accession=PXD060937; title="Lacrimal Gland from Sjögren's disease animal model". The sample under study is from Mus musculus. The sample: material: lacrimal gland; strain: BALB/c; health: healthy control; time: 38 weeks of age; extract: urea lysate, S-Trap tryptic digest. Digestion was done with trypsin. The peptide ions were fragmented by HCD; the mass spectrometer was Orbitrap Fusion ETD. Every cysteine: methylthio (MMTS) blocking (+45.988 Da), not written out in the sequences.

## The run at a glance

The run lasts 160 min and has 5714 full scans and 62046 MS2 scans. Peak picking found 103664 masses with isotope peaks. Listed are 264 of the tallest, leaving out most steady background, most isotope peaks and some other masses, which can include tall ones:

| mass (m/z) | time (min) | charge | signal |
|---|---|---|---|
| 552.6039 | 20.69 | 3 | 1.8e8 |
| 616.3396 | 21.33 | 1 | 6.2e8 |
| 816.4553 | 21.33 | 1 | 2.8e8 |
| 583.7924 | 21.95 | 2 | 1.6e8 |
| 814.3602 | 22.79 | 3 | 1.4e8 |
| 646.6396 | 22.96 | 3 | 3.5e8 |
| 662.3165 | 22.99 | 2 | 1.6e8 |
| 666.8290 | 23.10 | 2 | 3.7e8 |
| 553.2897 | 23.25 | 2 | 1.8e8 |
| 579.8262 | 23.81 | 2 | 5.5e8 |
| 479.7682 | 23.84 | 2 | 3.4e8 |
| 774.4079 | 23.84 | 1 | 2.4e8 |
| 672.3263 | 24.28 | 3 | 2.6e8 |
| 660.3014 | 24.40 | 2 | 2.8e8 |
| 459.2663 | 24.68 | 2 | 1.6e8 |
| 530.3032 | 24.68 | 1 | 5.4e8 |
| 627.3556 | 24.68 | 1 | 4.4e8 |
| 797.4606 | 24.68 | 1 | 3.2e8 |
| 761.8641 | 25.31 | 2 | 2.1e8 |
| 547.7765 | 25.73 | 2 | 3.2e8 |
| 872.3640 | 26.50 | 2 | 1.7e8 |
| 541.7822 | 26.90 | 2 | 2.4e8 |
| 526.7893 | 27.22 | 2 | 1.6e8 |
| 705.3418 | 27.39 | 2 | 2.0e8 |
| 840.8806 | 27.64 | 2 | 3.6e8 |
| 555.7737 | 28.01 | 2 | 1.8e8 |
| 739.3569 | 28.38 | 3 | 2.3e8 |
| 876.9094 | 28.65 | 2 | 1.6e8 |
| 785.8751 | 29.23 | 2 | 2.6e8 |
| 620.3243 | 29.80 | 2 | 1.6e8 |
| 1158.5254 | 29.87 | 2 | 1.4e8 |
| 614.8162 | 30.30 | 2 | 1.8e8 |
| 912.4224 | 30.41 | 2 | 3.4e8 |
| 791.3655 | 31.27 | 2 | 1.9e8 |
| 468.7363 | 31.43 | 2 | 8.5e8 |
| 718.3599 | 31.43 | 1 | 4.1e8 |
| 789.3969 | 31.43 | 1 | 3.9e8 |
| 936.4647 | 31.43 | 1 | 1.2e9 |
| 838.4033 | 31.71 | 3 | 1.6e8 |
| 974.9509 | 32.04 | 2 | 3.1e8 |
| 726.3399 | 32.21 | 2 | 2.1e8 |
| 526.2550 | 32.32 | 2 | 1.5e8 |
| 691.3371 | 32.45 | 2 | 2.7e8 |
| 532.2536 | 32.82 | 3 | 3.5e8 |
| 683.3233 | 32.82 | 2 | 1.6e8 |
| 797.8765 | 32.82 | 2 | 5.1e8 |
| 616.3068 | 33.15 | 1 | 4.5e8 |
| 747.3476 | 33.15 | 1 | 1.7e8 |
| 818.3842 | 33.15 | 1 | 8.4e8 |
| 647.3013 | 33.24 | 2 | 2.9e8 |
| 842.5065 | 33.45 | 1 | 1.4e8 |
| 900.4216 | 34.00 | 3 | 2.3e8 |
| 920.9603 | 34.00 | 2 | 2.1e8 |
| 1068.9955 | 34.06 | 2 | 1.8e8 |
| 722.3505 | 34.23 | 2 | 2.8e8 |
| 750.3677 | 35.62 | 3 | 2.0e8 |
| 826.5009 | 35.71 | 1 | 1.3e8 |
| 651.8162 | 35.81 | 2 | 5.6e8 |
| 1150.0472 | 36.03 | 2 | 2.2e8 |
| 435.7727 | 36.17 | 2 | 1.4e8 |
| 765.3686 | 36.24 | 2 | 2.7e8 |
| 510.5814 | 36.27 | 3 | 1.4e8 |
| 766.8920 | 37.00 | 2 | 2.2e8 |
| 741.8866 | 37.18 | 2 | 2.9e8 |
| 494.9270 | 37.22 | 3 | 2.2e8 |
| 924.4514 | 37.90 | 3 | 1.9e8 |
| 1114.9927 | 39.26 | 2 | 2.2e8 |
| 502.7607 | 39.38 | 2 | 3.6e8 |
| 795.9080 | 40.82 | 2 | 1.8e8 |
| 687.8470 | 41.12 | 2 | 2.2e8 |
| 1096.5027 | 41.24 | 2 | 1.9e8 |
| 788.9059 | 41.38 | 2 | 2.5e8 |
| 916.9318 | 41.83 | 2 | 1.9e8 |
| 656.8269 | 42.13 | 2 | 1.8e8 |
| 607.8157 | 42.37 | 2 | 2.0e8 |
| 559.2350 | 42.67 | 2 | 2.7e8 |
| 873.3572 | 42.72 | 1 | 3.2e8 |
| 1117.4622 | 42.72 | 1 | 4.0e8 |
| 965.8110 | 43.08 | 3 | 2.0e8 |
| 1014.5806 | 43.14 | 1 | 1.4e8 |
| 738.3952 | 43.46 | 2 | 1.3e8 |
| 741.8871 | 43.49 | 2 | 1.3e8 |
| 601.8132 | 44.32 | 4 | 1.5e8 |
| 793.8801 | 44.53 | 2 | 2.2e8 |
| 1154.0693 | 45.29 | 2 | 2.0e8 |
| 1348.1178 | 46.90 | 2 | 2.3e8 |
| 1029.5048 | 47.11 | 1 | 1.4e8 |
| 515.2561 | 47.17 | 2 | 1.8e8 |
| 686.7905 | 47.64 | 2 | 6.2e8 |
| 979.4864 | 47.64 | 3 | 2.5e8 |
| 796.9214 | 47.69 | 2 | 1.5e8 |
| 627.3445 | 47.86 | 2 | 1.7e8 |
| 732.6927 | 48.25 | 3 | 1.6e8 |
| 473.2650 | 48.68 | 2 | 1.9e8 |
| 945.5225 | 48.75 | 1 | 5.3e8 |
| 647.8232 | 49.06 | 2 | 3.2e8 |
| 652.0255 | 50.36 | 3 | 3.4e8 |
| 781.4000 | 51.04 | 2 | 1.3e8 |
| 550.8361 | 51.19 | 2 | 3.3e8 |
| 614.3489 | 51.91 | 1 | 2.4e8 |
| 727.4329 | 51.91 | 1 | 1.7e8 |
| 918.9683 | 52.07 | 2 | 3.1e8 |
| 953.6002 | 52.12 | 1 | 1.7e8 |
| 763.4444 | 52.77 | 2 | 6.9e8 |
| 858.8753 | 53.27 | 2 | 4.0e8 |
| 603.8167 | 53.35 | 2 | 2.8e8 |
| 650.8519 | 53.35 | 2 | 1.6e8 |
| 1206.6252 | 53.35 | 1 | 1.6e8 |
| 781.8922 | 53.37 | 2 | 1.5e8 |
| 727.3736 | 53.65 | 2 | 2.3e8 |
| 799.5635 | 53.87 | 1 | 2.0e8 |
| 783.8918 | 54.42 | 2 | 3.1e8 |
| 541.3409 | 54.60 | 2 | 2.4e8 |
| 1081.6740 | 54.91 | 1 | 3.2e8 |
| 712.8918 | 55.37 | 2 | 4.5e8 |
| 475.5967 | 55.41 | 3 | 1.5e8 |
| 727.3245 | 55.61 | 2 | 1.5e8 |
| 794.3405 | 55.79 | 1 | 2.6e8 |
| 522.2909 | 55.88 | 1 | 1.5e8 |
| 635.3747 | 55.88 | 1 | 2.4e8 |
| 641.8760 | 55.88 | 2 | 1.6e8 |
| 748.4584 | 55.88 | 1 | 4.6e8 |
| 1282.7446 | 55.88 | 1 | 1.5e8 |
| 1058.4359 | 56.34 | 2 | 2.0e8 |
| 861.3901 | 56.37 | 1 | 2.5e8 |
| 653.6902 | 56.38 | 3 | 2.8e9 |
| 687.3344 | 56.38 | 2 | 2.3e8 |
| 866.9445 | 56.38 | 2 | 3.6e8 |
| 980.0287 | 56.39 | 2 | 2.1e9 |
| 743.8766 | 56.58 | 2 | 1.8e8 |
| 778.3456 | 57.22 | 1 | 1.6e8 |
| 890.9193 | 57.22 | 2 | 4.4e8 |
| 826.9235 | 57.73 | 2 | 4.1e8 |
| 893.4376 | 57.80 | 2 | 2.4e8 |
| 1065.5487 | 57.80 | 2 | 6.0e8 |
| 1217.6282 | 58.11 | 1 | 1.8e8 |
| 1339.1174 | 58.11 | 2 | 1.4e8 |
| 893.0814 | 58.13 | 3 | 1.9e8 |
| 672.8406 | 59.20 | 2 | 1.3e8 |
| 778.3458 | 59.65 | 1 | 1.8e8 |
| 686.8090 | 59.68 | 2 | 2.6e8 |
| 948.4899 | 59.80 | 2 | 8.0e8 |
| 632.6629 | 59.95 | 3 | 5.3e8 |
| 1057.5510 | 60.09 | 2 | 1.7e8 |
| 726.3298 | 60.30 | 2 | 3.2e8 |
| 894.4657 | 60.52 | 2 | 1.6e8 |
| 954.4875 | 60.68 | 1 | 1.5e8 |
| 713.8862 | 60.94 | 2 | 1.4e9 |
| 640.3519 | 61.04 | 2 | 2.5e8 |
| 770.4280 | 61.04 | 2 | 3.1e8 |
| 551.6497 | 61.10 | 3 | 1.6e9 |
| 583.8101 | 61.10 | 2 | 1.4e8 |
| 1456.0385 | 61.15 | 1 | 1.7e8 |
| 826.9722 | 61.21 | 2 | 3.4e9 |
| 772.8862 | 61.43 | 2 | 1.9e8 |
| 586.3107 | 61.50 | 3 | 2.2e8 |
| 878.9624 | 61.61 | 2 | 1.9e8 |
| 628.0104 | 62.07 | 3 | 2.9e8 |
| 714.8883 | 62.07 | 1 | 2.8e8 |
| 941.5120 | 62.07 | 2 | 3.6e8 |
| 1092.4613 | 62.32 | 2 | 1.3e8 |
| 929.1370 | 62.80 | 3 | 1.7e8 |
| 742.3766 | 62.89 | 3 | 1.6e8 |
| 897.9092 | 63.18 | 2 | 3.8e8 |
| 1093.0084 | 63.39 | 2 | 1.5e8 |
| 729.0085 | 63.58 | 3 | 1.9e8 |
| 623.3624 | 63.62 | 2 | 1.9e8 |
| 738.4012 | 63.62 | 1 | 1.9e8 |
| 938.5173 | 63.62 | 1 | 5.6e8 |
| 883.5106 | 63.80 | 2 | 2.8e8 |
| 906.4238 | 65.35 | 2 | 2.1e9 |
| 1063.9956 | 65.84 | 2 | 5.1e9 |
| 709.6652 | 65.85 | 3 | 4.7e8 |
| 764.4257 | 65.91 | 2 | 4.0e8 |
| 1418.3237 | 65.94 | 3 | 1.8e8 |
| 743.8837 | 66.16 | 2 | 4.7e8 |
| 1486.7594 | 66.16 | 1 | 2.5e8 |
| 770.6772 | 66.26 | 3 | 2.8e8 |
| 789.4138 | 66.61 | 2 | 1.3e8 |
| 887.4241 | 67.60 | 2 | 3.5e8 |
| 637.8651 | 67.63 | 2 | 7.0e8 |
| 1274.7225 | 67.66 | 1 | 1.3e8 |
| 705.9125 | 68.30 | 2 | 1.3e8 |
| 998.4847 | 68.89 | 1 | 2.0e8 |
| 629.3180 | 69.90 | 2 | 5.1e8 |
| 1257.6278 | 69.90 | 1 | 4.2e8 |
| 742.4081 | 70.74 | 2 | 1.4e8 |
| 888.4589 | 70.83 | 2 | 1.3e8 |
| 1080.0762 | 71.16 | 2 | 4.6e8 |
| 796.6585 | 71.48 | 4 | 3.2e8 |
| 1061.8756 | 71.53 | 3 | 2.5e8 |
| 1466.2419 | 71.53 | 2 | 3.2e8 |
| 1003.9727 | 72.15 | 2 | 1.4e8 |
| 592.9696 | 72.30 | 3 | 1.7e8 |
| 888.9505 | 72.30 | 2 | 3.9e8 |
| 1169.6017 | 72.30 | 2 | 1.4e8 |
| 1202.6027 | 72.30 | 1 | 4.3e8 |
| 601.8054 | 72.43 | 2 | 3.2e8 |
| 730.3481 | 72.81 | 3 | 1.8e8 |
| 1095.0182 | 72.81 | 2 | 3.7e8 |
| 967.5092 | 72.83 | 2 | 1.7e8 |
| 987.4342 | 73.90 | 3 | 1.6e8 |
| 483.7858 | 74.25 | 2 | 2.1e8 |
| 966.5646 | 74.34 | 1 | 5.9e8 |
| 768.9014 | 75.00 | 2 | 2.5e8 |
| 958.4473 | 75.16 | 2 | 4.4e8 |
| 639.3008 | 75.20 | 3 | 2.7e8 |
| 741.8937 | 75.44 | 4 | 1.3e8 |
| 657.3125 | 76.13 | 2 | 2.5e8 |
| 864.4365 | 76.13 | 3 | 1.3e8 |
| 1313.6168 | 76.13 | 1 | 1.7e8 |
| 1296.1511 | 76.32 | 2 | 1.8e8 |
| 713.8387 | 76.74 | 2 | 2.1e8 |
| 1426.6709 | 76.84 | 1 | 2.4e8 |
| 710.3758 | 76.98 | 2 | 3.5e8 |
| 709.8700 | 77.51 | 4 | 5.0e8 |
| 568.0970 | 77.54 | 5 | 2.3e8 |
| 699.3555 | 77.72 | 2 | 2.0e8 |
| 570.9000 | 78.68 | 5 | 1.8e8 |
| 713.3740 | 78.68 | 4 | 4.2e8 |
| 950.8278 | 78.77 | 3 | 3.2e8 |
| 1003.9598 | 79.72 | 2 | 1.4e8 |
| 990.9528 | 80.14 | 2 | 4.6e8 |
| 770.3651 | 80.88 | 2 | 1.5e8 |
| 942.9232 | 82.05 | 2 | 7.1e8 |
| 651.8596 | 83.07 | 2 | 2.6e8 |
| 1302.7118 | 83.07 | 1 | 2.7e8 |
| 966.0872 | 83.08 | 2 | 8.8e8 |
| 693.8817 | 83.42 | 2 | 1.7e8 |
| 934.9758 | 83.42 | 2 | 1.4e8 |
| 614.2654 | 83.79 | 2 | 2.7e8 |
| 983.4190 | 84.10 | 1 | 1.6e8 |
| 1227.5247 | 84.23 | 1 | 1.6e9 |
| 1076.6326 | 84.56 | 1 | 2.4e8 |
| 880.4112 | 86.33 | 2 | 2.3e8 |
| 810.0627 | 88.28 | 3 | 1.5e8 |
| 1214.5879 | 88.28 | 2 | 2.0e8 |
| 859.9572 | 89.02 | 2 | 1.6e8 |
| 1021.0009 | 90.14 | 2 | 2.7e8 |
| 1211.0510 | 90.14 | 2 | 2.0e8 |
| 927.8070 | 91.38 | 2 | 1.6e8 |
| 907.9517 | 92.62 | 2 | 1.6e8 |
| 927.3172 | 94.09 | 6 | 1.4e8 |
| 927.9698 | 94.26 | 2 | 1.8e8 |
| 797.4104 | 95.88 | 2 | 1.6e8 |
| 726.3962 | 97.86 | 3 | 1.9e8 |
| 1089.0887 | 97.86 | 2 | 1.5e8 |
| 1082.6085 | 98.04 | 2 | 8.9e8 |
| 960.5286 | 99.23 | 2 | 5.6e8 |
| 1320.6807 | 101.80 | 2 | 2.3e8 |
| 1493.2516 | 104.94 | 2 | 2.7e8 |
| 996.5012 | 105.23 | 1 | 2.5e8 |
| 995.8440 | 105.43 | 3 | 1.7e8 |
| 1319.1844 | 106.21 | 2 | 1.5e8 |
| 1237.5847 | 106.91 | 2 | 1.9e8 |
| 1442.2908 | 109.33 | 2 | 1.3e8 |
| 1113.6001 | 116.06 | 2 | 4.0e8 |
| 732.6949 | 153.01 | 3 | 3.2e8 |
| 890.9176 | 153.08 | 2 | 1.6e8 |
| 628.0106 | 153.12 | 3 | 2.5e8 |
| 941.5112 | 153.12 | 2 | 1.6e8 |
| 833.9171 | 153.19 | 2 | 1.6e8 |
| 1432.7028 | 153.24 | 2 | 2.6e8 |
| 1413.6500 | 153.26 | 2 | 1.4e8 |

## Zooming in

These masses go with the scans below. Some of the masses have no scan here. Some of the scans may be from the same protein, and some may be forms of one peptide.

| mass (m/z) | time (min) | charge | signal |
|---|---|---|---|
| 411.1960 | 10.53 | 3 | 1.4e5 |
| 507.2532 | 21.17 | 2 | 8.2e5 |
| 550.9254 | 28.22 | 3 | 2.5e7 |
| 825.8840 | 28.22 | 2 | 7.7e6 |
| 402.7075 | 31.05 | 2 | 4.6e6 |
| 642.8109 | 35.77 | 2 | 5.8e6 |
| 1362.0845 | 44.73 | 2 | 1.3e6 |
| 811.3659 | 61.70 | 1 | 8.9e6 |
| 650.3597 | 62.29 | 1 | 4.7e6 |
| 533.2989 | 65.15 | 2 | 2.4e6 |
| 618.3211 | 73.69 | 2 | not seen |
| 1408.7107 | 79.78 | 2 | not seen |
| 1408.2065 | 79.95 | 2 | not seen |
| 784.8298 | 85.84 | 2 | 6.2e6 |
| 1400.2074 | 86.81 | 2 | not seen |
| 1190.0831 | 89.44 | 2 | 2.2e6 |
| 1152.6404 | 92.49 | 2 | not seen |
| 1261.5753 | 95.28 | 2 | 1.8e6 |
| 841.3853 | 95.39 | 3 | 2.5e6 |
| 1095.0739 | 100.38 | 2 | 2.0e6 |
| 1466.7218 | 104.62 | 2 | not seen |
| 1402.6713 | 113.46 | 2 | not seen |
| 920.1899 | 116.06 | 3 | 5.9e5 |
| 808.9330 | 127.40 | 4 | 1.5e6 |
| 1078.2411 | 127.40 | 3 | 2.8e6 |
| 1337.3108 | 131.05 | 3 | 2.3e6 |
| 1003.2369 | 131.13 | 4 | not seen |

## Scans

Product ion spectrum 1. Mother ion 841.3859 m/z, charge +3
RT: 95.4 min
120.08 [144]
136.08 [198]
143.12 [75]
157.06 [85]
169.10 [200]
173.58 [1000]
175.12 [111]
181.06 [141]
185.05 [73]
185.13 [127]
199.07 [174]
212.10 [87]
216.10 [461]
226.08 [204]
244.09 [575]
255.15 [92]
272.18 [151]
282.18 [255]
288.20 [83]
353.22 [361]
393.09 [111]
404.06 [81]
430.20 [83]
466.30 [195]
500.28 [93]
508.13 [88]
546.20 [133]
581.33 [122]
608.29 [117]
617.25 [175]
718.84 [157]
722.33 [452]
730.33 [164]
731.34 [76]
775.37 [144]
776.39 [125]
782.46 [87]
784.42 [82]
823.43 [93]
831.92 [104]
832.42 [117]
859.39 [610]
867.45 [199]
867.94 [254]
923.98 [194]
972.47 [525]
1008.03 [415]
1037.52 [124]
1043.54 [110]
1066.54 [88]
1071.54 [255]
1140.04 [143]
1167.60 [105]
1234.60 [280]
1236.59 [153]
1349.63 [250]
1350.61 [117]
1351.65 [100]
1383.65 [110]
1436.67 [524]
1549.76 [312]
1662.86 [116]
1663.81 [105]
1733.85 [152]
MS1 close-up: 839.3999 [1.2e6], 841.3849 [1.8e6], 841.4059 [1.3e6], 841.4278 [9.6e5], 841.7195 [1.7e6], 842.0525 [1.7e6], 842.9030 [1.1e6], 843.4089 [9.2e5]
Proposed sequence: NECDPALALLSDYVLHNSNTMR
Posterior probability: 99%
Fragment ions:
- 136.08: Imm-Y
- 169.10: PA internal
- 175.12: y1
- 185.13: AL internal
- 216.10: a2
- 226.08: b2-H2O
- 244.09: b2
- 282.18: PAL internal
- 353.22: PALA internal
- 393.09: b3
- 430.20: y7(2+)
- 466.30: PALAL internal
- 508.13: b4
- 608.29: y5
- 718.84: y12(2+)
- 722.33: y6
- 775.37: y13(2+)
- 831.92: y14(2+)
- 832.42: y14(2+) 13C
- 859.39: y7
- 867.45: y15(2+)
- 923.98: y16(2+)
- 972.47: y8
- 1008.03: y18(2+)
- 1071.54: y9
- 1140.04: y20(2+)
- 1234.60: y10
- 1349.63: y11
- 1436.67: y12
- 1549.76: y13
- 1662.86: y14
- 1733.85: y15

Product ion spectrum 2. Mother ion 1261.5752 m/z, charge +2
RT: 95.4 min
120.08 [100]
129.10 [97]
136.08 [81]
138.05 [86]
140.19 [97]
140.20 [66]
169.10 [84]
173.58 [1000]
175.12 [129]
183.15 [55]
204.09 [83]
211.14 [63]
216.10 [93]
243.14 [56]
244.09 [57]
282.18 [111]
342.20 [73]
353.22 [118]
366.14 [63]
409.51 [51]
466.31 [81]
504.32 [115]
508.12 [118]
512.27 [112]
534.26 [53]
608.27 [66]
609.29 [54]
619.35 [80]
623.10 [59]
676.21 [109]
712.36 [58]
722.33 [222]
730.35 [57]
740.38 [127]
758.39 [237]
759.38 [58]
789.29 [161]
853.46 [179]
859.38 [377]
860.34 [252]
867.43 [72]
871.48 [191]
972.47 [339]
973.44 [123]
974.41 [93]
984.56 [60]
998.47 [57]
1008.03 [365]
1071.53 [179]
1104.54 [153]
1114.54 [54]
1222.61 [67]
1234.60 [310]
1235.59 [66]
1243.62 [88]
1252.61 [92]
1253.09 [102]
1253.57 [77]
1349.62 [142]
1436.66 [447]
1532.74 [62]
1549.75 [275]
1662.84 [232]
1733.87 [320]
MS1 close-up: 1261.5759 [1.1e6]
Same neutral mass as scan 1, at another charge and at about the same time. Recurring here: that scan's y10, y11, y12, y13, y14, y15, y15(2+) and y18(2+).
Proposed sequence: NECDPALALLSDYVLHNSNTMR
Posterior probability: 99%
Fragment ions:
- 136.08: Imm-Y
- 169.10: PA internal
- 175.12: y1
- 216.10: a2
- 244.09: b2
- 282.18: PAL internal
- 353.22: PALA internal
- 466.31: PALAL internal
- 508.12: b4
- 608.27: y5
- 676.21: b6
- 722.33: y6
- 789.29: b7
- 859.38: y7
- 860.34: b8
- 867.43: y15(2+)
- 972.47: y8
- 1008.03: y18(2+)
- 1071.53: y9
- 1234.60: y10
- 1253.09: prec-NH3(2+)
- 1349.62: y11
- 1436.66: y12
- 1549.75: y13
- 1662.84: y14
- 1733.87: y15

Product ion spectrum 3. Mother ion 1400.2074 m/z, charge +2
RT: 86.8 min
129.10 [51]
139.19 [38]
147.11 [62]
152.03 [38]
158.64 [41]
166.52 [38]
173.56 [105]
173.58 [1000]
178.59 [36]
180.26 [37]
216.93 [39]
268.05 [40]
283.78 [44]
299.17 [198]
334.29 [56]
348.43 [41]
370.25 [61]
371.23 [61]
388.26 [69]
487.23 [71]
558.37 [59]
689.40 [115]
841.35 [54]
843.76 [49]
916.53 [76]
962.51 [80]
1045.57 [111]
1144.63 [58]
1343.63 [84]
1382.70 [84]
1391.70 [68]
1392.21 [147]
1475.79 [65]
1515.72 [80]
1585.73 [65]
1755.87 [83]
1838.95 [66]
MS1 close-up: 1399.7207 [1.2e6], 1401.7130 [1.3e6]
Proposed sequence: LGQIVADAGHSFQEMAVEGGIMGIQIK
Posterior probability: 90%
Fragment ions:
- 129.10: y1-H2O
- 147.11: y1
- 299.17: b3
- 370.25: y3-H2O
- 371.23: y3-NH3
- 388.26: y3
- 558.37: y5
- 689.40: y6
- 916.53: y9
- 962.51: b10
- 1045.57: y10
- 1144.63: y11
- 1391.70: prec-NH3(2+)

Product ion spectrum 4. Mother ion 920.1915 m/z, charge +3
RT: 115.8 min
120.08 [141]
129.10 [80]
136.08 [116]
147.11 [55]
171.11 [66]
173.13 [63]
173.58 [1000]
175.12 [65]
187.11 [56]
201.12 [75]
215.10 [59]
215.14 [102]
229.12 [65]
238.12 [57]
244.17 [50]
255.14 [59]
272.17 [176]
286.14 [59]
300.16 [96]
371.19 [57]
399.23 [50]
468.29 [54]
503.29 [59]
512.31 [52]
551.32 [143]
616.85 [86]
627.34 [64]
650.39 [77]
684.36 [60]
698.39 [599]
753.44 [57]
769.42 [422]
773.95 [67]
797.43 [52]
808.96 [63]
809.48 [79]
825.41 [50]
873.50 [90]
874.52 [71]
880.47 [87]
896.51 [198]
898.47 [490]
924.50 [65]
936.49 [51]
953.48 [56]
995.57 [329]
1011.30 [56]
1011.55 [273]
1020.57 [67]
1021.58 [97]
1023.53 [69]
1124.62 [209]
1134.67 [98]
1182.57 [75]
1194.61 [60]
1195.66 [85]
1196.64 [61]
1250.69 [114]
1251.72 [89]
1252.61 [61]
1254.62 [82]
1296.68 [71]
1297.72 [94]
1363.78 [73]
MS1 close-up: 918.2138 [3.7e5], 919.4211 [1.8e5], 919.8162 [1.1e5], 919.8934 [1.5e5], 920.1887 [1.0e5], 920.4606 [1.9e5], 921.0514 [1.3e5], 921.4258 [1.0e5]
Proposed sequence: LGELVDGLVVPSALVTAILEAPVTEPR
Posterior probability: 99%
Fragment ions:
- 171.11: b2
- 173.13: VT-CO internal
- 175.12: y1
- 187.11: VD-CO internal
- 201.12: VT internal
- 215.10: VD internal
- 255.14: y2-NH3
- 272.17: y2
- 286.14: DGL internal
- 300.16: b3
- 512.31: b5
- 627.34: b6
- 684.36: b7
- 698.39: y6
- 769.42: y7
- 797.43: b8
- 873.50: y17-H2O(2+)
- 880.47: y8-H2O
- 896.51: b9
- 898.47: y8
- 995.57: b10
- 1011.55: y9
- 1124.62: y10
- 1195.66: y11
- 1250.69: b13
- 1363.78: b14

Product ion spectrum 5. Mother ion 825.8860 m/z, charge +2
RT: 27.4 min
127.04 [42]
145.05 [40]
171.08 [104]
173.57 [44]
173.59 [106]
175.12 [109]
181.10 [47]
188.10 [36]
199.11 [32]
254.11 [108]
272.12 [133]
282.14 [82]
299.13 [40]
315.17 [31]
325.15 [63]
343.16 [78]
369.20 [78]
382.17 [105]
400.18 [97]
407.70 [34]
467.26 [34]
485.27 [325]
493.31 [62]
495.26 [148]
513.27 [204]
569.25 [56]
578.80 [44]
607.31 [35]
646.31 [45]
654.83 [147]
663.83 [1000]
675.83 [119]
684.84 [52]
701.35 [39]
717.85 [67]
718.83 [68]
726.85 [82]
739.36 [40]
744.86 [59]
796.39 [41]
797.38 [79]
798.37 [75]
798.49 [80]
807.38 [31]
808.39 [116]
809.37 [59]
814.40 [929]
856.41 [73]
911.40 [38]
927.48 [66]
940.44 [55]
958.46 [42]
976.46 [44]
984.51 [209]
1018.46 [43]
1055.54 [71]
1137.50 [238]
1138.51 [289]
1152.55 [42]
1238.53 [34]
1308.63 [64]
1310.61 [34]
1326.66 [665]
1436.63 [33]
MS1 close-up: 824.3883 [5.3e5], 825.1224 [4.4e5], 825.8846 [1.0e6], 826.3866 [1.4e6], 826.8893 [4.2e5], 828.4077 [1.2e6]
Proposed sequence: LTPTTPESSSTGTEDK
Posterior probability: 90%
Fragment ions:
- 569.25: y11(2+)
- 718.83: y14(2+)
- 911.40: y9
- 1137.50: y11
- 1138.51: y11 13C
- 1238.53: y12
- 1436.63: y14

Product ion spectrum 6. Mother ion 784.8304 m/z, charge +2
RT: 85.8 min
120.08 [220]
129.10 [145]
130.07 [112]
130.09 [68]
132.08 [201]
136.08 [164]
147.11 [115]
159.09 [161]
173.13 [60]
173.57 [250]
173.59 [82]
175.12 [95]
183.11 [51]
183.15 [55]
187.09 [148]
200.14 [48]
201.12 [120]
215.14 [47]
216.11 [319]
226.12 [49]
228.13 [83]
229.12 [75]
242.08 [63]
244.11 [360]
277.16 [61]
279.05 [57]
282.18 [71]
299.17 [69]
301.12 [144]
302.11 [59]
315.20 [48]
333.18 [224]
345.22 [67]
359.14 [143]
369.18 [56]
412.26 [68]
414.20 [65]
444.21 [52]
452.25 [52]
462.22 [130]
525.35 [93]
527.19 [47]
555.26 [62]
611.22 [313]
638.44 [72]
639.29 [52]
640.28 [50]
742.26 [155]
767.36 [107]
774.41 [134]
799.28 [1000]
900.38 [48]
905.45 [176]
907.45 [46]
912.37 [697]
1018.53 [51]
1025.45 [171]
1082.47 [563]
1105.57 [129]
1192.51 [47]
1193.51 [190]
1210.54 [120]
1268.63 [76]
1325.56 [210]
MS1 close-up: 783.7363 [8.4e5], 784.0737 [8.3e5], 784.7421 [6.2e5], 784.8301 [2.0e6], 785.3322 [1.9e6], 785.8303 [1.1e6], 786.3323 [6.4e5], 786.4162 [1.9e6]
Proposed sequence: GWDQGLLGMCEGEK
Posterior probability: 99%
Fragment ions:
- 129.10: y1-H2O
- 130.09: y1-NH3
- 147.11: y1
- 159.09: Imm-W
- 216.11: a2
- 244.11: b2
- 279.05: CE internal
- 299.17: QGL internal
- 301.12: DQG internal
- 302.11: WD internal
- 333.18: y3
- 359.14: b3
- 414.20: DQGL internal
- 444.21: y4-H2O
- 462.22: y4
- 527.19: b5-NH3
- 611.22: y5
- 639.29: b6-H2O
- 640.28: b6-NH3
- 742.26: y6
- 799.28: y7
- 912.37: y8
- 1025.45: y9
- 1082.47: y10
- 1192.51: y11-H2O
- 1193.51: y11-NH3
- 1210.54: y11
- 1325.56: y12

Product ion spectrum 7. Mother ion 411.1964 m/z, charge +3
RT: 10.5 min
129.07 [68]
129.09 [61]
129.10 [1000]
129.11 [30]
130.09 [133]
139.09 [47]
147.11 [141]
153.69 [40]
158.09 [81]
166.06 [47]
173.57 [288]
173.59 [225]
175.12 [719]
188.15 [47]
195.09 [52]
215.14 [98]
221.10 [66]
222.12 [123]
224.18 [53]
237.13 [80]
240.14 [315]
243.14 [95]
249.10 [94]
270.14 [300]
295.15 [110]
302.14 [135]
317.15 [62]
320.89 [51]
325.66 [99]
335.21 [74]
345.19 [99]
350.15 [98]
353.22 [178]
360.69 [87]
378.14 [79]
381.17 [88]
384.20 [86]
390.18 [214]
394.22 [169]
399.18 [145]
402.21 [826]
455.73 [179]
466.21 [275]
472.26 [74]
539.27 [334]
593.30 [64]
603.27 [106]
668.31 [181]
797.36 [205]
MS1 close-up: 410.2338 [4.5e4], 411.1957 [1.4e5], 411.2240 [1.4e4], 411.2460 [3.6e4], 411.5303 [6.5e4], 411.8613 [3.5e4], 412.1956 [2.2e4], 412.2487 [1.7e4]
Proposed sequence: not identified

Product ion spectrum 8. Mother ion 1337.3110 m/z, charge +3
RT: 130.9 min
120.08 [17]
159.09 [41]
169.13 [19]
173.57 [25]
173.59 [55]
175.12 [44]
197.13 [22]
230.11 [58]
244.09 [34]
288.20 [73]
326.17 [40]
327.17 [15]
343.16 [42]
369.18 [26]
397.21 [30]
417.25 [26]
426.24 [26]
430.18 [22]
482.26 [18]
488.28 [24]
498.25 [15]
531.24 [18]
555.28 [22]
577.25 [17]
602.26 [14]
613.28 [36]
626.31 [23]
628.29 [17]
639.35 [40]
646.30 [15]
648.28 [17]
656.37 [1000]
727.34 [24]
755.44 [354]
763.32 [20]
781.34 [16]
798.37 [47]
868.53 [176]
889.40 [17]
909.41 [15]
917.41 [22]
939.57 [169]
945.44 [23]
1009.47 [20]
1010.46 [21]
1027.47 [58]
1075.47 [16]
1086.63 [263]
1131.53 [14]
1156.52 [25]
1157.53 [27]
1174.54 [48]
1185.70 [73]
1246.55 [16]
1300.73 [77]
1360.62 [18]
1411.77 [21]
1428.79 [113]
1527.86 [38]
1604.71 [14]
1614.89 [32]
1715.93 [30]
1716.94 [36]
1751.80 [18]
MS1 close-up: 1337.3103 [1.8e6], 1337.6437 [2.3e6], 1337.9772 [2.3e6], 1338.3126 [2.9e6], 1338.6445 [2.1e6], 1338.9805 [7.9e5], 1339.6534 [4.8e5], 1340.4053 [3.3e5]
Proposed sequence: TQPVEATDNAFWDQFWADTATSVQDVFALVPAAEIR
Posterior probability: 99%
Fragment ions:
- 120.08: Imm-F
- 159.09: Imm-W
- 169.13: PV-CO internal
- 175.12: y1
- 197.13: PV internal
- 230.11: b2
- 244.09: DQ internal
- 288.20: y2
- 326.17: PVE internal
- 327.17: b3
- 343.16: VQD internal
- 369.18: PAAE internal
- 397.21: PVEA internal
- 417.25: y3
- 426.24: b4
- 482.26: PAAEI internal
- 488.28: y4
- 498.25: PVEAT internal
- 555.28: b5
- 613.28: PVEATD internal
- 626.31: b6
- 639.35: y6-NH3
- 656.37: y6
- 755.44: y7
- 868.53: y8
- 939.57: y9
- 1009.47: b10-H2O
- 1027.47: b10
- 1086.63: y10
- 1156.52: b11-H2O
- 1157.53: b11-NH3
- 1174.54: b11
- 1185.70: y11
- 1300.73: y12
- 1360.62: b12
- 1411.77: y13-NH3
- 1428.79: y13
- 1527.86: y14
- 1614.89: y15
- 1715.93: y16
- 1716.94: y16 13C

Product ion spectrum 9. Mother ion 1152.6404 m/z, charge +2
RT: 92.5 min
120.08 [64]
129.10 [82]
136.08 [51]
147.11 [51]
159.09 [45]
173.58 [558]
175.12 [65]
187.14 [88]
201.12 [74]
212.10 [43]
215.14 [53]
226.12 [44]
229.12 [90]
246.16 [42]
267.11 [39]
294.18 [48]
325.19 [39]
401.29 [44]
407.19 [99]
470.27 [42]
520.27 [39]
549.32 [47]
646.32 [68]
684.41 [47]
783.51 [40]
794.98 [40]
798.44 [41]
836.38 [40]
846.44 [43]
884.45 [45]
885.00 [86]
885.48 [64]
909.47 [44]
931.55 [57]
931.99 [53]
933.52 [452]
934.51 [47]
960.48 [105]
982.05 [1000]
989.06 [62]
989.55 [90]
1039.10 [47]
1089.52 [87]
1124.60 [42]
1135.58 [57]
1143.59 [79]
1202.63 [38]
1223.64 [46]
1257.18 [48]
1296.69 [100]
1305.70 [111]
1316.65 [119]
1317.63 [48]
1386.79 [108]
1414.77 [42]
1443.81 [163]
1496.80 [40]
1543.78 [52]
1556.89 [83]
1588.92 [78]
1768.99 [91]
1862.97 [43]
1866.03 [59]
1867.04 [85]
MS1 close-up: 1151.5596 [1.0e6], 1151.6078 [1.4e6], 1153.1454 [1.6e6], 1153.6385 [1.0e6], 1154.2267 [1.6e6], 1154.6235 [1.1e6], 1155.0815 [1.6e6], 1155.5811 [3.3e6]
Proposed sequence: VELPPPDLGPSSALSQTLTLLR
Posterior probability: 90%
Fragment ions:
- 175.12: y1
- 187.14: TL-CO internal
- 201.12: a2
- 215.14: TL internal
- 229.12: b2
- 401.29: y3
- 407.19: PPPD internal
- 520.27: PPPDL internal
- 885.00: y17(2+)
- 931.55: y8
- 933.52: y18(2+)
- 982.05: y19(2+)
- 1386.79: y13
- 1443.81: y14
- 1556.89: y15
- 1768.99: y17
- 1866.03: y18
- 1867.04: y18 13C

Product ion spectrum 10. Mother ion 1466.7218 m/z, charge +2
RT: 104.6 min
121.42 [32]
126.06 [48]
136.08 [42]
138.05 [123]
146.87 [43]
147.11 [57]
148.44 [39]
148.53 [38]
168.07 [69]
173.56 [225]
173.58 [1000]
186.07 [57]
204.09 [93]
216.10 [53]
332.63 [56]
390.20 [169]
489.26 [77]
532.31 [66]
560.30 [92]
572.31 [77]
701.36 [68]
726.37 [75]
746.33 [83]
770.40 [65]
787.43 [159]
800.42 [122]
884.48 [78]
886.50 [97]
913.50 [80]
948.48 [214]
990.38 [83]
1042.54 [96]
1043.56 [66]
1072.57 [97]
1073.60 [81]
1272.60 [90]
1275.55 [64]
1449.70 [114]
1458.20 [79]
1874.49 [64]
Proposed sequence: KMQDQDEDATLTQLATAWVNLAVGGEK
Posterior probability: 90%
Fragment ions:
- 147.11: y1
- 390.20: y4
- 489.26: y5
- 560.30: y6
- 746.33: b6
- 770.40: y8-NH3
- 787.43: y8
- 886.50: y9
- 990.38: b8
- 1072.57: y10
- 1275.55: b11
- 1458.20: prec-NH3(2+)

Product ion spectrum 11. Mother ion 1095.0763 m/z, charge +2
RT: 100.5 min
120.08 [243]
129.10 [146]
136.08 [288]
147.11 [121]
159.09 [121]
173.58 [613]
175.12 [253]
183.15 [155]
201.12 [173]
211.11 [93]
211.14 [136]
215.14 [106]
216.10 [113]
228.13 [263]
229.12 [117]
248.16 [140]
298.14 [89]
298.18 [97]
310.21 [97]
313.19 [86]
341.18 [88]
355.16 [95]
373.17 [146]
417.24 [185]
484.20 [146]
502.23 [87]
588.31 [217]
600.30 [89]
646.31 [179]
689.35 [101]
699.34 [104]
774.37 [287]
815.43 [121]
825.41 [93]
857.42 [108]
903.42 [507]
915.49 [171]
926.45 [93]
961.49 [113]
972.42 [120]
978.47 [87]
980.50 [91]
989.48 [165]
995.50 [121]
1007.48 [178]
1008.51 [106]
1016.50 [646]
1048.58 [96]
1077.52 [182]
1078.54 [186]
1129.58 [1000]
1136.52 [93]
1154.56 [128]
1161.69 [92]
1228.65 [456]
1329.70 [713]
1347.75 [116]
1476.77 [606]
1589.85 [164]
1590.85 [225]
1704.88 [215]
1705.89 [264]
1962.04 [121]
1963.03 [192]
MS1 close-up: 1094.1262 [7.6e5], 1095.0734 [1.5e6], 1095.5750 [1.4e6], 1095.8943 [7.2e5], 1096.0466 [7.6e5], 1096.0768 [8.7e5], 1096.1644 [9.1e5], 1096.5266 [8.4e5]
Proposed sequence: VQSGLDLFTVLLEQNDLER
Posterior probability: 99%
Fragment ions:
- 120.08: Imm-F
- 175.12: y1
- 201.12: TV internal
- 211.11: b2-NH3
- 216.10: QS internal
- 228.13: b2
- 229.12: LD internal
- 298.14: b3-NH3
- 355.16: b4-NH3
- 373.17: SGLD internal
- 417.24: y3
- 600.30: b6
- 646.31: y5
- 774.37: y6
- 903.42: y7
- 961.49: b9
- 1016.50: y8
- 1129.58: y9
- 1228.65: y10
- 1329.70: y11
- 1476.77: y12
- 1589.85: y13
- 1590.85: y13 13C
- 1704.88: y14
- 1705.89: y14 13C

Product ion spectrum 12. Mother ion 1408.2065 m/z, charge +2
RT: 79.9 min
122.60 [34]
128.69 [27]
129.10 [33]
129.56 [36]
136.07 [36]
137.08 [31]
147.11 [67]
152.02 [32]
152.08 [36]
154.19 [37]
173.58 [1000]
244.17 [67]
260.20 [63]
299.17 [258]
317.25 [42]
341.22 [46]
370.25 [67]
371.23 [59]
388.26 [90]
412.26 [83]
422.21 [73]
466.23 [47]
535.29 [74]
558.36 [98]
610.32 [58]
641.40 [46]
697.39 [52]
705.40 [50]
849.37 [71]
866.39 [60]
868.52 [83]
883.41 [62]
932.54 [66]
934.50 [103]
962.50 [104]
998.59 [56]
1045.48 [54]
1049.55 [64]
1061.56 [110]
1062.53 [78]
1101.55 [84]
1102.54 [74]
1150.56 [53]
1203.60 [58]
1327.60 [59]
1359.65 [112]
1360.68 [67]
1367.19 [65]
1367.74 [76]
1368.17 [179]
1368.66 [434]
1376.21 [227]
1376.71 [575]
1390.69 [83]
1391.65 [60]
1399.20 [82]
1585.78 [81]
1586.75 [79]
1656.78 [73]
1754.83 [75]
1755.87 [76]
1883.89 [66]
Compared with scan 3, this peptide measures about 16.00 Da heavier. Recurring here: that scan's b3, b10, y1, y3 and y5. Moved by the same mass: that scan's y6 to 705.40, y9 to 932.54, y10 to 1061.56.
Proposed sequence: LGQIVADAGHSFQEMAVEGGIM(+15.99)GIQIK
Posterior probability: 90%
Fragment ions:
- 129.10: y1-H2O
- 147.11: y1
- 260.20: y2
- 299.17: b3
- 341.22: QIV internal
- 370.25: y3-H2O
- 371.23: y3-NH3
- 388.26: y3
- 412.26: b4
- 558.36: y5
- 641.40: y6-CH4SO
- 697.39: b7
- 705.40: y6
- 932.54: y9
- 962.50: b10
- 1049.55: b11
- 1061.56: y10
- 1376.21: prec-CH4SO(2+)
- 1376.71: prec-CH4SO(2+) 13C
- 1399.20: prec-H2O(2+)
- 1754.83: b17
- 1883.89: b18

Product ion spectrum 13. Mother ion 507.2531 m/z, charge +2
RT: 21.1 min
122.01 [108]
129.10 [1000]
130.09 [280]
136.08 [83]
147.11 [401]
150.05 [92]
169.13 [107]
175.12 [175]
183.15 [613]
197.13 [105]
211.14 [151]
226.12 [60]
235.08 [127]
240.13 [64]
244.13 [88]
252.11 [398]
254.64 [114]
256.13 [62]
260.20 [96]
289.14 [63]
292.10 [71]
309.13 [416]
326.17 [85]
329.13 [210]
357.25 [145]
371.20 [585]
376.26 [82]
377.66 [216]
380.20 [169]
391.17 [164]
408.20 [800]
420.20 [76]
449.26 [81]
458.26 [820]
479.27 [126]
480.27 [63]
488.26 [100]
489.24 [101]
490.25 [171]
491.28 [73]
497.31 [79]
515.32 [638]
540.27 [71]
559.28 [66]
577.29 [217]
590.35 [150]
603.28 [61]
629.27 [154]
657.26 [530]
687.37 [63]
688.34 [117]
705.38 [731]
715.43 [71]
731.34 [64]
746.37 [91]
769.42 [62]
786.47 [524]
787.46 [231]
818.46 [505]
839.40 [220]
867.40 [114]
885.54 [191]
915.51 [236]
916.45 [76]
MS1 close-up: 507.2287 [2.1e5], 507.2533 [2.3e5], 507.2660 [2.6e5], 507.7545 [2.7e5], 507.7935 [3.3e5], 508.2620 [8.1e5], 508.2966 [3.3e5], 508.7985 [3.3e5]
Proposed sequence: RVDHCPIK
Posterior probability: 95%
Fragment ions:
- 129.10: y1-H2O
- 130.09: y1-NH3
- 147.11: y1
- 254.64: b4(2+)
- 260.20: y2
- 329.13: b5(2+)
- 357.25: y3
- 371.20: b3
- 377.66: b6(2+)
- 629.27: a5
- 657.26: b5
- 839.40: a7
- 867.40: b7

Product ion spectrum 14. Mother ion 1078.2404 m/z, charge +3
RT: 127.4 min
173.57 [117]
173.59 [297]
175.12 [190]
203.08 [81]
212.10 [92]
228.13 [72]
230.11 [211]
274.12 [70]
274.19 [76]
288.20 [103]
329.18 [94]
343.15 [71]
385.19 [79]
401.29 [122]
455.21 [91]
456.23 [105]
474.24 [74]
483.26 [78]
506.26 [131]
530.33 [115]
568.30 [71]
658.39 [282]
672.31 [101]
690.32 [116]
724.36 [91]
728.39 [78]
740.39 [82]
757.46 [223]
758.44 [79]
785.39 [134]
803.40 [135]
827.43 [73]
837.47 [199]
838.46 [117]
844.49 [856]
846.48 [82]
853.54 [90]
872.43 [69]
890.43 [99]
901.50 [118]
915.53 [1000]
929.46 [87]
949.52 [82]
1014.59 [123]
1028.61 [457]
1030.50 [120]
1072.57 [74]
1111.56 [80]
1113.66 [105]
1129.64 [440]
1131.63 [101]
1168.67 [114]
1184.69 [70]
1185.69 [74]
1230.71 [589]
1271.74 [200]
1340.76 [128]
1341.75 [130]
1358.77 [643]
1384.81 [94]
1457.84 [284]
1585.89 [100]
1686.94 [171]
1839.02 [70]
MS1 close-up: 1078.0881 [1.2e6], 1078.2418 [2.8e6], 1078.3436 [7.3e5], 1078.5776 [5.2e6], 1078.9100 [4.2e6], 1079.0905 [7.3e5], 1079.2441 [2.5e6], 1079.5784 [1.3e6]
Proposed sequence: MAASLSELSGTVAQTVTQVQTTLASVQELLR
Posterior probability: 99%
Fragment ions:
- 175.12: y1
- 203.08: b2
- 212.10: QT-H2O internal
- 228.13: QV internal
- 230.11: QT internal
- 274.12: b3
- 288.20: y2
- 329.18: QTV internal
- 343.15: b4-H2O
- 401.29: y3
- 456.23: b5-H2O
- 474.24: b5
- 530.33: y4
- 658.39: y5
- 672.31: b7-H2O
- 690.32: b7
- 757.46: y6
- 785.39: b8-H2O
- 803.40: b8
- 844.49: y7
- 872.43: b9-H2O
- 890.43: b9
- 915.53: y8
- 1028.61: y9
- 1030.50: b11-H2O
- 1072.57: prec-NH3(3+)
- 1230.71: y11
- 1340.76: y12-H2O
- 1341.75: y12-NH3
- 1358.77: y12
- 1457.84: y13
- 1585.89: y14
- 1686.94: y15

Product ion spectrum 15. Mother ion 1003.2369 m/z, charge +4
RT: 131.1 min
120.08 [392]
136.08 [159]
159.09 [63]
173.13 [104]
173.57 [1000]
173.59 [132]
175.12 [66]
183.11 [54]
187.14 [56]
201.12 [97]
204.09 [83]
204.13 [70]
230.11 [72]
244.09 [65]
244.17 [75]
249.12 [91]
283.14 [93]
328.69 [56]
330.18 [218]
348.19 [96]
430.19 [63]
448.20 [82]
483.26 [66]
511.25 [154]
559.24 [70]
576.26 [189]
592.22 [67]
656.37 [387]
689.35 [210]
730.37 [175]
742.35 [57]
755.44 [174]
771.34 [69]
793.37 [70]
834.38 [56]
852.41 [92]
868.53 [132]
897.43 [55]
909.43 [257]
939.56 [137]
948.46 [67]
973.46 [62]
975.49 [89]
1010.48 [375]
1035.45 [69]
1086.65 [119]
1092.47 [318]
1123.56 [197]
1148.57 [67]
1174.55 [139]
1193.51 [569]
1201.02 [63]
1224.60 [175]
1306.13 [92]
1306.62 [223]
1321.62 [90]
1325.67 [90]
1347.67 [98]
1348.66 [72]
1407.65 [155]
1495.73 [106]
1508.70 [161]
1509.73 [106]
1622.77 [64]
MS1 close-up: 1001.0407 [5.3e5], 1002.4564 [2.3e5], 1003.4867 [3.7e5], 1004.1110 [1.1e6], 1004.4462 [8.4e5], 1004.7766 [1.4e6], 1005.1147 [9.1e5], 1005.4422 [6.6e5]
The same neutral mass as scan 8, in a different charge state and at about the same time. The peaks in common include scan 8's b2, b11, y1, y6, y7, y8, y9 and y10.
Proposed sequence: TQPVEATDNAFWDQFWADTATSVQDVFALVPAAEIR
Posterior probability: 90%
Fragment ions:
- 120.08: Imm-F
- 159.09: Imm-W
- 175.12: y1
- 230.11: b2
- 328.69: y6(2+)
- 656.37: y6
- 755.44: y7
- 868.53: y8
- 939.56: y9
- 1086.65: y10
- 1174.55: b11
- 1325.67: y24(2+)

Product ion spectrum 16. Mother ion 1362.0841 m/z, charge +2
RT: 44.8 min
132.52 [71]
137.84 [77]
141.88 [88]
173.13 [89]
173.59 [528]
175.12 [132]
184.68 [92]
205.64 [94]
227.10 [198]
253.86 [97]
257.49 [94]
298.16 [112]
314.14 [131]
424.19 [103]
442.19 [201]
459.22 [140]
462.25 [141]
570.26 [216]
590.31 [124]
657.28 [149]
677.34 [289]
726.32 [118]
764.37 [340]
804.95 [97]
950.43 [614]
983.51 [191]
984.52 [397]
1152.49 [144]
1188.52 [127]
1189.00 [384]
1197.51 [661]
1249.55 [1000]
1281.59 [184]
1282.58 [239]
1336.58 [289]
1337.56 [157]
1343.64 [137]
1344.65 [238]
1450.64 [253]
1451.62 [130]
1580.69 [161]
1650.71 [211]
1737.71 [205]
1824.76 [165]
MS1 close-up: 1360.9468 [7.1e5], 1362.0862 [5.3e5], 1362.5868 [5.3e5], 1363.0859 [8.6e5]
Proposed sequence: SLEPESQQSSAENSPSDGESSQTWR
Posterior probability: 99%
Fragment ions:
- 173.13: a2
- 175.12: y1
- 227.10: EP internal
- 314.14: PES internal
- 442.19: PESQ internal
- 462.25: y3
- 590.31: y4
- 657.28: PESQQS internal
- 677.34: y5
- 764.37: y6
- 950.43: y8
- 1152.49: y10
- 1189.00: y22-NH3(2+)
- 1197.51: y22(2+)
- 1249.55: y11
- 1336.58: y12
- 1450.64: y13
- 1650.71: y15
- 1824.76: y17

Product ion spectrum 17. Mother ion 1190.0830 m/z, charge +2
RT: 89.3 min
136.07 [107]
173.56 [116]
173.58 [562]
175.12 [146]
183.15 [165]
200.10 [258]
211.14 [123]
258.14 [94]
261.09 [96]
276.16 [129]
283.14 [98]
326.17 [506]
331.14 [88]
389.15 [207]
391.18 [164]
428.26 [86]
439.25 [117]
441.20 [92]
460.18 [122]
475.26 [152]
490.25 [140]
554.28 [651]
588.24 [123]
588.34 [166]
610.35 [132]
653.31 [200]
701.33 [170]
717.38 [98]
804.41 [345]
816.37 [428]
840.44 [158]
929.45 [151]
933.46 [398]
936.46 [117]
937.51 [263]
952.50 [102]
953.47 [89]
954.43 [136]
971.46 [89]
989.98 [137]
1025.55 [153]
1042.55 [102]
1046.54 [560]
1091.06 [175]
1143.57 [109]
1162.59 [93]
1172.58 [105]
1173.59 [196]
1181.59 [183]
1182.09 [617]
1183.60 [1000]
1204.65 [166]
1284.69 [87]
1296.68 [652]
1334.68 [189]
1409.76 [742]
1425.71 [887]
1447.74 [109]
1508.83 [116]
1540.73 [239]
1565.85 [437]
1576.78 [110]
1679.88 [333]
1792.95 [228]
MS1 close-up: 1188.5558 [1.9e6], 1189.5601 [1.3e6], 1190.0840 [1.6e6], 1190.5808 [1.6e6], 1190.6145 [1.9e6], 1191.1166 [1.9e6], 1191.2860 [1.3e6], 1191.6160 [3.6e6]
Proposed sequence: VN(+0.98)GEPLDLDPGQTLIYYVDEK
Posterior probability: 95%
Fragment ions:
- 136.07: Imm-Y
- 258.14: y2-H2O
- 276.16: y2
- 283.14: PGQ internal
- 326.17: PLD internal
- 391.18: y3
- 439.25: PLDL internal
- 441.20: DLDP internal
- 490.25: y4
- 554.28: PLDLD internal
- 610.35: PGQTLI internal
- 653.31: y5
- 816.37: y6
- 929.45: y7
- 954.43: b9
- 989.98: y17(2+)
- 1042.55: y8
- 1143.57: y9
- 1181.59: prec-NH3(2+)
- 1425.71: y12
- 1540.73: y13

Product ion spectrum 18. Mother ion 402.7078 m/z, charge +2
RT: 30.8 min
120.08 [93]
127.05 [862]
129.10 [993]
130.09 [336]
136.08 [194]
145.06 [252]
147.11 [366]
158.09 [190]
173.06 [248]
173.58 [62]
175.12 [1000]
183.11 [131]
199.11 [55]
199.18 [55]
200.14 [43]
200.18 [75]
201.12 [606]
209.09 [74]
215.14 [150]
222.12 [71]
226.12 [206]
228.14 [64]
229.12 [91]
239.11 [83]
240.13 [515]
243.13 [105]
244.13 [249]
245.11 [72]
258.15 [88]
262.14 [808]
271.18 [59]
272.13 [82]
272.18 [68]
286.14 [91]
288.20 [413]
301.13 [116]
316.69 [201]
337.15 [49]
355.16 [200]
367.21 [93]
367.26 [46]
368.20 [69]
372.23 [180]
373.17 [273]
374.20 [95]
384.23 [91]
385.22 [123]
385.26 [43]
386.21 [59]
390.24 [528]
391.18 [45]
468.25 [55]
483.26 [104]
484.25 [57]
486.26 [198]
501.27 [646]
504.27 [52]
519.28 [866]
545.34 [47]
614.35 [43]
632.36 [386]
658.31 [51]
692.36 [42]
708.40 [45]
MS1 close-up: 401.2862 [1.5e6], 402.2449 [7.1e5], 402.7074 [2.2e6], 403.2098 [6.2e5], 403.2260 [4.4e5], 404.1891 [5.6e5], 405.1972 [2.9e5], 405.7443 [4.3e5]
Proposed sequence: DGELVSGK
Posterior probability: 20%
Other possibilities: DGLEVSGK (15%); other (65%)
Fragment ions (top candidate):
- 129.10: y1-H2O
- 130.09: y1-NH3
- 145.06: a2
- 147.11: y1
- 173.06: b2
- 316.69: y6(2+)
- 372.23: y4-H2O
- 390.24: y4
- 614.35: y6-H2O
- 632.36: y6
- 658.31: b7

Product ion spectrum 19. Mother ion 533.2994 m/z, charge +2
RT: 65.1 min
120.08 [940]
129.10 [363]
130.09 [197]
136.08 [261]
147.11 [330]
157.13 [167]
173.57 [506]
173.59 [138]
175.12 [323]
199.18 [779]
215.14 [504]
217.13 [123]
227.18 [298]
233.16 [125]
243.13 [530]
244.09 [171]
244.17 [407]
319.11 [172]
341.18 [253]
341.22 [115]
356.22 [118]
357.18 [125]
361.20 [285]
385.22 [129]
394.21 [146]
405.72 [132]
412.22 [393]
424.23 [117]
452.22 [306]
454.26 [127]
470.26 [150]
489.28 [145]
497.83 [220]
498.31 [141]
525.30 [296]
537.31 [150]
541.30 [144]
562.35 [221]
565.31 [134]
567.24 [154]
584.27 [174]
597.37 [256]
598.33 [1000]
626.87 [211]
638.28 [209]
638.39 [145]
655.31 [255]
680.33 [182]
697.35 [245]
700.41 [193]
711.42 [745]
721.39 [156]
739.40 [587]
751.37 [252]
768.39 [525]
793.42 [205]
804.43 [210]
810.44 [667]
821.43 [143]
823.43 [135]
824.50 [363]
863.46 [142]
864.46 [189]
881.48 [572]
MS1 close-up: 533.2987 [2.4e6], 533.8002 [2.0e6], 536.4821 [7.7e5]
Proposed sequence: KEPGLEPPAK
Posterior probability: 50%
Other possibilities: other (50%)
Fragment ions:
- 129.10: y1-H2O
- 130.09: y1-NH3
- 147.11: y1
- 394.21: b4-H2O
- 412.22: b4
- 525.30: b5
- 541.30: y5

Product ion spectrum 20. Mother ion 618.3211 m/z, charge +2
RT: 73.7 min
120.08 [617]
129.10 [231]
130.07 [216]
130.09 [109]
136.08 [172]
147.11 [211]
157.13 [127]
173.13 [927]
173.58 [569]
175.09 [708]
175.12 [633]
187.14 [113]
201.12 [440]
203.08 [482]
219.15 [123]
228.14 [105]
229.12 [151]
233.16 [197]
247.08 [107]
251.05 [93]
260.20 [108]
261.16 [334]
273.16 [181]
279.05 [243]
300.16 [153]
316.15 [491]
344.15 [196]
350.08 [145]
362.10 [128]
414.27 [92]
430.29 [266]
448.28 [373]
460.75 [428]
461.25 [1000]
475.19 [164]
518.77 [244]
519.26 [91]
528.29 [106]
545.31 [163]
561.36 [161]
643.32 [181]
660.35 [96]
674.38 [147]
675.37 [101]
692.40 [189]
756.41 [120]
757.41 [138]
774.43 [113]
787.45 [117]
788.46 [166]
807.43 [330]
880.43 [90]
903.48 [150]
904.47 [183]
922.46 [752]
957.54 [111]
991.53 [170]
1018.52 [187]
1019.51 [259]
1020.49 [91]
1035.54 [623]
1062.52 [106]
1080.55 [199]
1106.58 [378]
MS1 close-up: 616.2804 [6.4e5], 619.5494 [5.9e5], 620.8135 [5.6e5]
Proposed sequence: SLDFLDDVRR
Posterior probability: 99%
Fragment ions:
- 120.08: Imm-F
- 173.13: a2
- 175.12: y1
- 201.12: b2
- 316.15: b3
- 344.15: LDD internal
- 430.29: y3
- 460.75: y7(2+)
- 528.29: y4-NH3
- 545.31: y4
- 643.32: y5-NH3
- 660.35: y5
- 756.41: y6-NH3
- 903.48: y7-NH3
- 1035.54: y8

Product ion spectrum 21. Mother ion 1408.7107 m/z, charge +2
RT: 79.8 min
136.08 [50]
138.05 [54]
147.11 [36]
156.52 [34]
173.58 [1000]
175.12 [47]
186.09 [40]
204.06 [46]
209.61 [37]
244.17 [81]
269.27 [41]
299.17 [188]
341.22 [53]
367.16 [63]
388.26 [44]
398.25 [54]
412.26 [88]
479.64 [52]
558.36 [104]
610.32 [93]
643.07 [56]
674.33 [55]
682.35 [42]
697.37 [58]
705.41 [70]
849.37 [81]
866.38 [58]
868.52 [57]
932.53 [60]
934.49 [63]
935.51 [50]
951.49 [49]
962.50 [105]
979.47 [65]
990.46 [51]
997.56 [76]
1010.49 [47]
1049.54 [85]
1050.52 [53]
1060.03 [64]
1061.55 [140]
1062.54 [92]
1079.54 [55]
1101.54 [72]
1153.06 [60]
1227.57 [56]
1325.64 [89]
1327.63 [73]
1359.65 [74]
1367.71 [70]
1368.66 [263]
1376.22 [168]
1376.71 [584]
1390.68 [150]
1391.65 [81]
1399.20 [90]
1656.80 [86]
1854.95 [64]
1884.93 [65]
Proposed sequence: LGQIVADAGHSFQEMAVEGGIM(+15.99)GIQIK with an M+1 precursor
Posterior probability: 90%
Fragment ions:
- 147.11: y1
- 299.17: b3
- 341.22: QIV internal
- 388.26: y3
- 412.26: b4
- 558.36: y5
- 705.41: y6
- 868.52: y9-CH4SO
- 932.53: y9
- 962.50: b10
- 990.46: b20-H2O(2+)
- 1049.54: b11
- 1060.03: y20(2+)
- 1061.55: y10
- 1153.06: y22(2+)
- 1376.22: prec-CH4SO(2+)
- 1376.71: prec-CH4SO(2+) 13C
- 1399.20: prec-H2O(2+)

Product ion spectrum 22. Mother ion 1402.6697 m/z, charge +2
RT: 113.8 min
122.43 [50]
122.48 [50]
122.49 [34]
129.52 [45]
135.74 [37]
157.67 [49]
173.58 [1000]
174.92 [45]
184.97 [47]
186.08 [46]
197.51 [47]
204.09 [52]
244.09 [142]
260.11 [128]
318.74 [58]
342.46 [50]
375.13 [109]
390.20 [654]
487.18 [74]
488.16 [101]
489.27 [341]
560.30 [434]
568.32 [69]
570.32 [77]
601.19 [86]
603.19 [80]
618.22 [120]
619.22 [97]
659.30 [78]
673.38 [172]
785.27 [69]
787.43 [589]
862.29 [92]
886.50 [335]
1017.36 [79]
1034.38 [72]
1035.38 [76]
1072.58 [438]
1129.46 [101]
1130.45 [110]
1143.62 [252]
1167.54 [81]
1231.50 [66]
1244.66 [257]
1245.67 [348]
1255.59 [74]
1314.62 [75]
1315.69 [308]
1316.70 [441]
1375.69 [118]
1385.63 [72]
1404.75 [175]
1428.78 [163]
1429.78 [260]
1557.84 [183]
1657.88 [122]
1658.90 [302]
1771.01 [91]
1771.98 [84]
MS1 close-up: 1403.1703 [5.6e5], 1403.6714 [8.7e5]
Relative to scan 10, this peptide measures about 128.10 Da lighter. Shared peaks include scan 10's y4, y5, y6, y8, y9 and y10. Moved by the same mass: scan 10's b6 to 618.22 (b5 here), b8 to 862.29 (b7 here).
Proposed sequence: MQDQDEDATLTQLATAWVNLAVGGEK
Posterior probability: 99%
Fragment ions:
- 244.09: QD internal
- 260.11: b2
- 375.13: b3
- 390.20: y4
- 487.18: QDQD internal
- 488.16: DQDE internal
- 489.27: y5
- 560.30: y6
- 601.19: b5-NH3
- 618.22: b5
- 673.38: y7
- 787.43: y8
- 862.29: b7
- 886.50: y9
- 1017.36: b9-NH3
- 1034.38: b9
- 1035.38: b9 13C
- 1072.58: y10
- 1129.46: b10-H2O
- 1130.45: b10-NH3
- 1143.62: y11
- 1244.66: y12
- 1245.67: y12 13C
- 1315.69: y13
- 1316.70: y13 13C
- 1428.78: y14
- 1429.78: y14 13C
- 1657.88: y16
- 1771.01: y17

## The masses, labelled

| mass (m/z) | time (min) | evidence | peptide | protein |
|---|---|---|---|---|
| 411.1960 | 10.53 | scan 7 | unknown | - |
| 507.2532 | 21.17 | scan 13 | RVDHCPIK | Fkbp2 |
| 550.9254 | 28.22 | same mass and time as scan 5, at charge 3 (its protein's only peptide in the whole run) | LTPTTPESSSTGTEDK | Sqstm1 (rests on one peptide) |
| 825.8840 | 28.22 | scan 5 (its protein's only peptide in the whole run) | LTPTTPESSSTGTEDK | Sqstm1 (rests on one peptide) |
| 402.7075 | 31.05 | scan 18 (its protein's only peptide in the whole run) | DGELVSGK (only a guess) | Alpk1, if the peptide is right (rests on one peptide) |
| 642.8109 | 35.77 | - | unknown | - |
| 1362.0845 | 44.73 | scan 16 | SLEPESQQSSAENSPSDGESSQTWR | Hid1 |
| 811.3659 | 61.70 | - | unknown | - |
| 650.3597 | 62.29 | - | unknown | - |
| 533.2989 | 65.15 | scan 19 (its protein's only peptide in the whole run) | KEPGLEPPAK (only a guess) | Orc6, if the peptide is right (rests on one peptide) |
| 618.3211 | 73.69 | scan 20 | SLDFLDDVRR | Sec11a |
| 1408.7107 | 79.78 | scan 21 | LGQIVADAGHSFQEMAVEGGIM(+15.99)GIQIK with an M+1 precursor | P2rx4 |
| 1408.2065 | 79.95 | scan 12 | LGQIVADAGHSFQEMAVEGGIM(+15.99)GIQIK | P2rx4 |
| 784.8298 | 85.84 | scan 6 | GWDQGLLGMCEGEK | Fkbp2 |
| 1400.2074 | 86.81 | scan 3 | LGQIVADAGHSFQEMAVEGGIMGIQIK | P2rx4 |
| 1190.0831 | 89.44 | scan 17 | VN(+0.98)GEPLDLDPGQTLIYYVDEK | Epcam |
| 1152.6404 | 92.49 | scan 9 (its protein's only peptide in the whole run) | VELPPPDLGPSSALSQTLTLLR | Cog6 (rests on one peptide) |
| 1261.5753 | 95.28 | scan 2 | NECDPALALLSDYVLHNSNTMR | Psmd2 |
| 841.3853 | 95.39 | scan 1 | NECDPALALLSDYVLHNSNTMR | Psmd2 |
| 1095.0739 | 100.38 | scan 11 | VQSGLDLFTVLLEQNDLER | Fadd |
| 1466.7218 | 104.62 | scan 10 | KMQDQDEDATLTQLATAWVNLAVGGEK | Cope |
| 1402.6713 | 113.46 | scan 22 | MQDQDEDATLTQLATAWVNLAVGGEK | Cope |
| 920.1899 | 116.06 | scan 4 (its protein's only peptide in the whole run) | LGELVDGLVVPSALVTAILEAPVTEPR | Vps52 (rests on one peptide) |
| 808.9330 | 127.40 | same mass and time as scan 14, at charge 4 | MAASLSELSGTVAQTVTQVQTTLASVQELLR | Pex14 |
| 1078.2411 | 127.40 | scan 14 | MAASLSELSGTVAQTVTQVQTTLASVQELLR | Pex14 |
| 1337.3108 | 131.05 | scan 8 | TQPVEATDNAFWDQFWADTATSVQDVFALVPAAEIR | Hid1 |
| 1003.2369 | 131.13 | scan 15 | TQPVEATDNAFWDQFWADTATSVQDVFALVPAAEIR | Hid1 |

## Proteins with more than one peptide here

- Scans 6 and 13: 2 peptides of Peptidyl-prolyl cis-trans isomerase FKBP2 (Fkbp2, P45878). These scans cover residues 36-43 and 86-99 of its 140 residues.
- Scans 8, 15 and 16: 2 peptides of Protein HID1 (Hid1, Q8R1F6). These scans cover residues 21-56 and 640-664 of its 788 residues.
- Scans 10 and 22: 2 peptides of Coatomer subunit epsilon (Cope, O89079). These scans cover residues 171-197 of its 308 residues.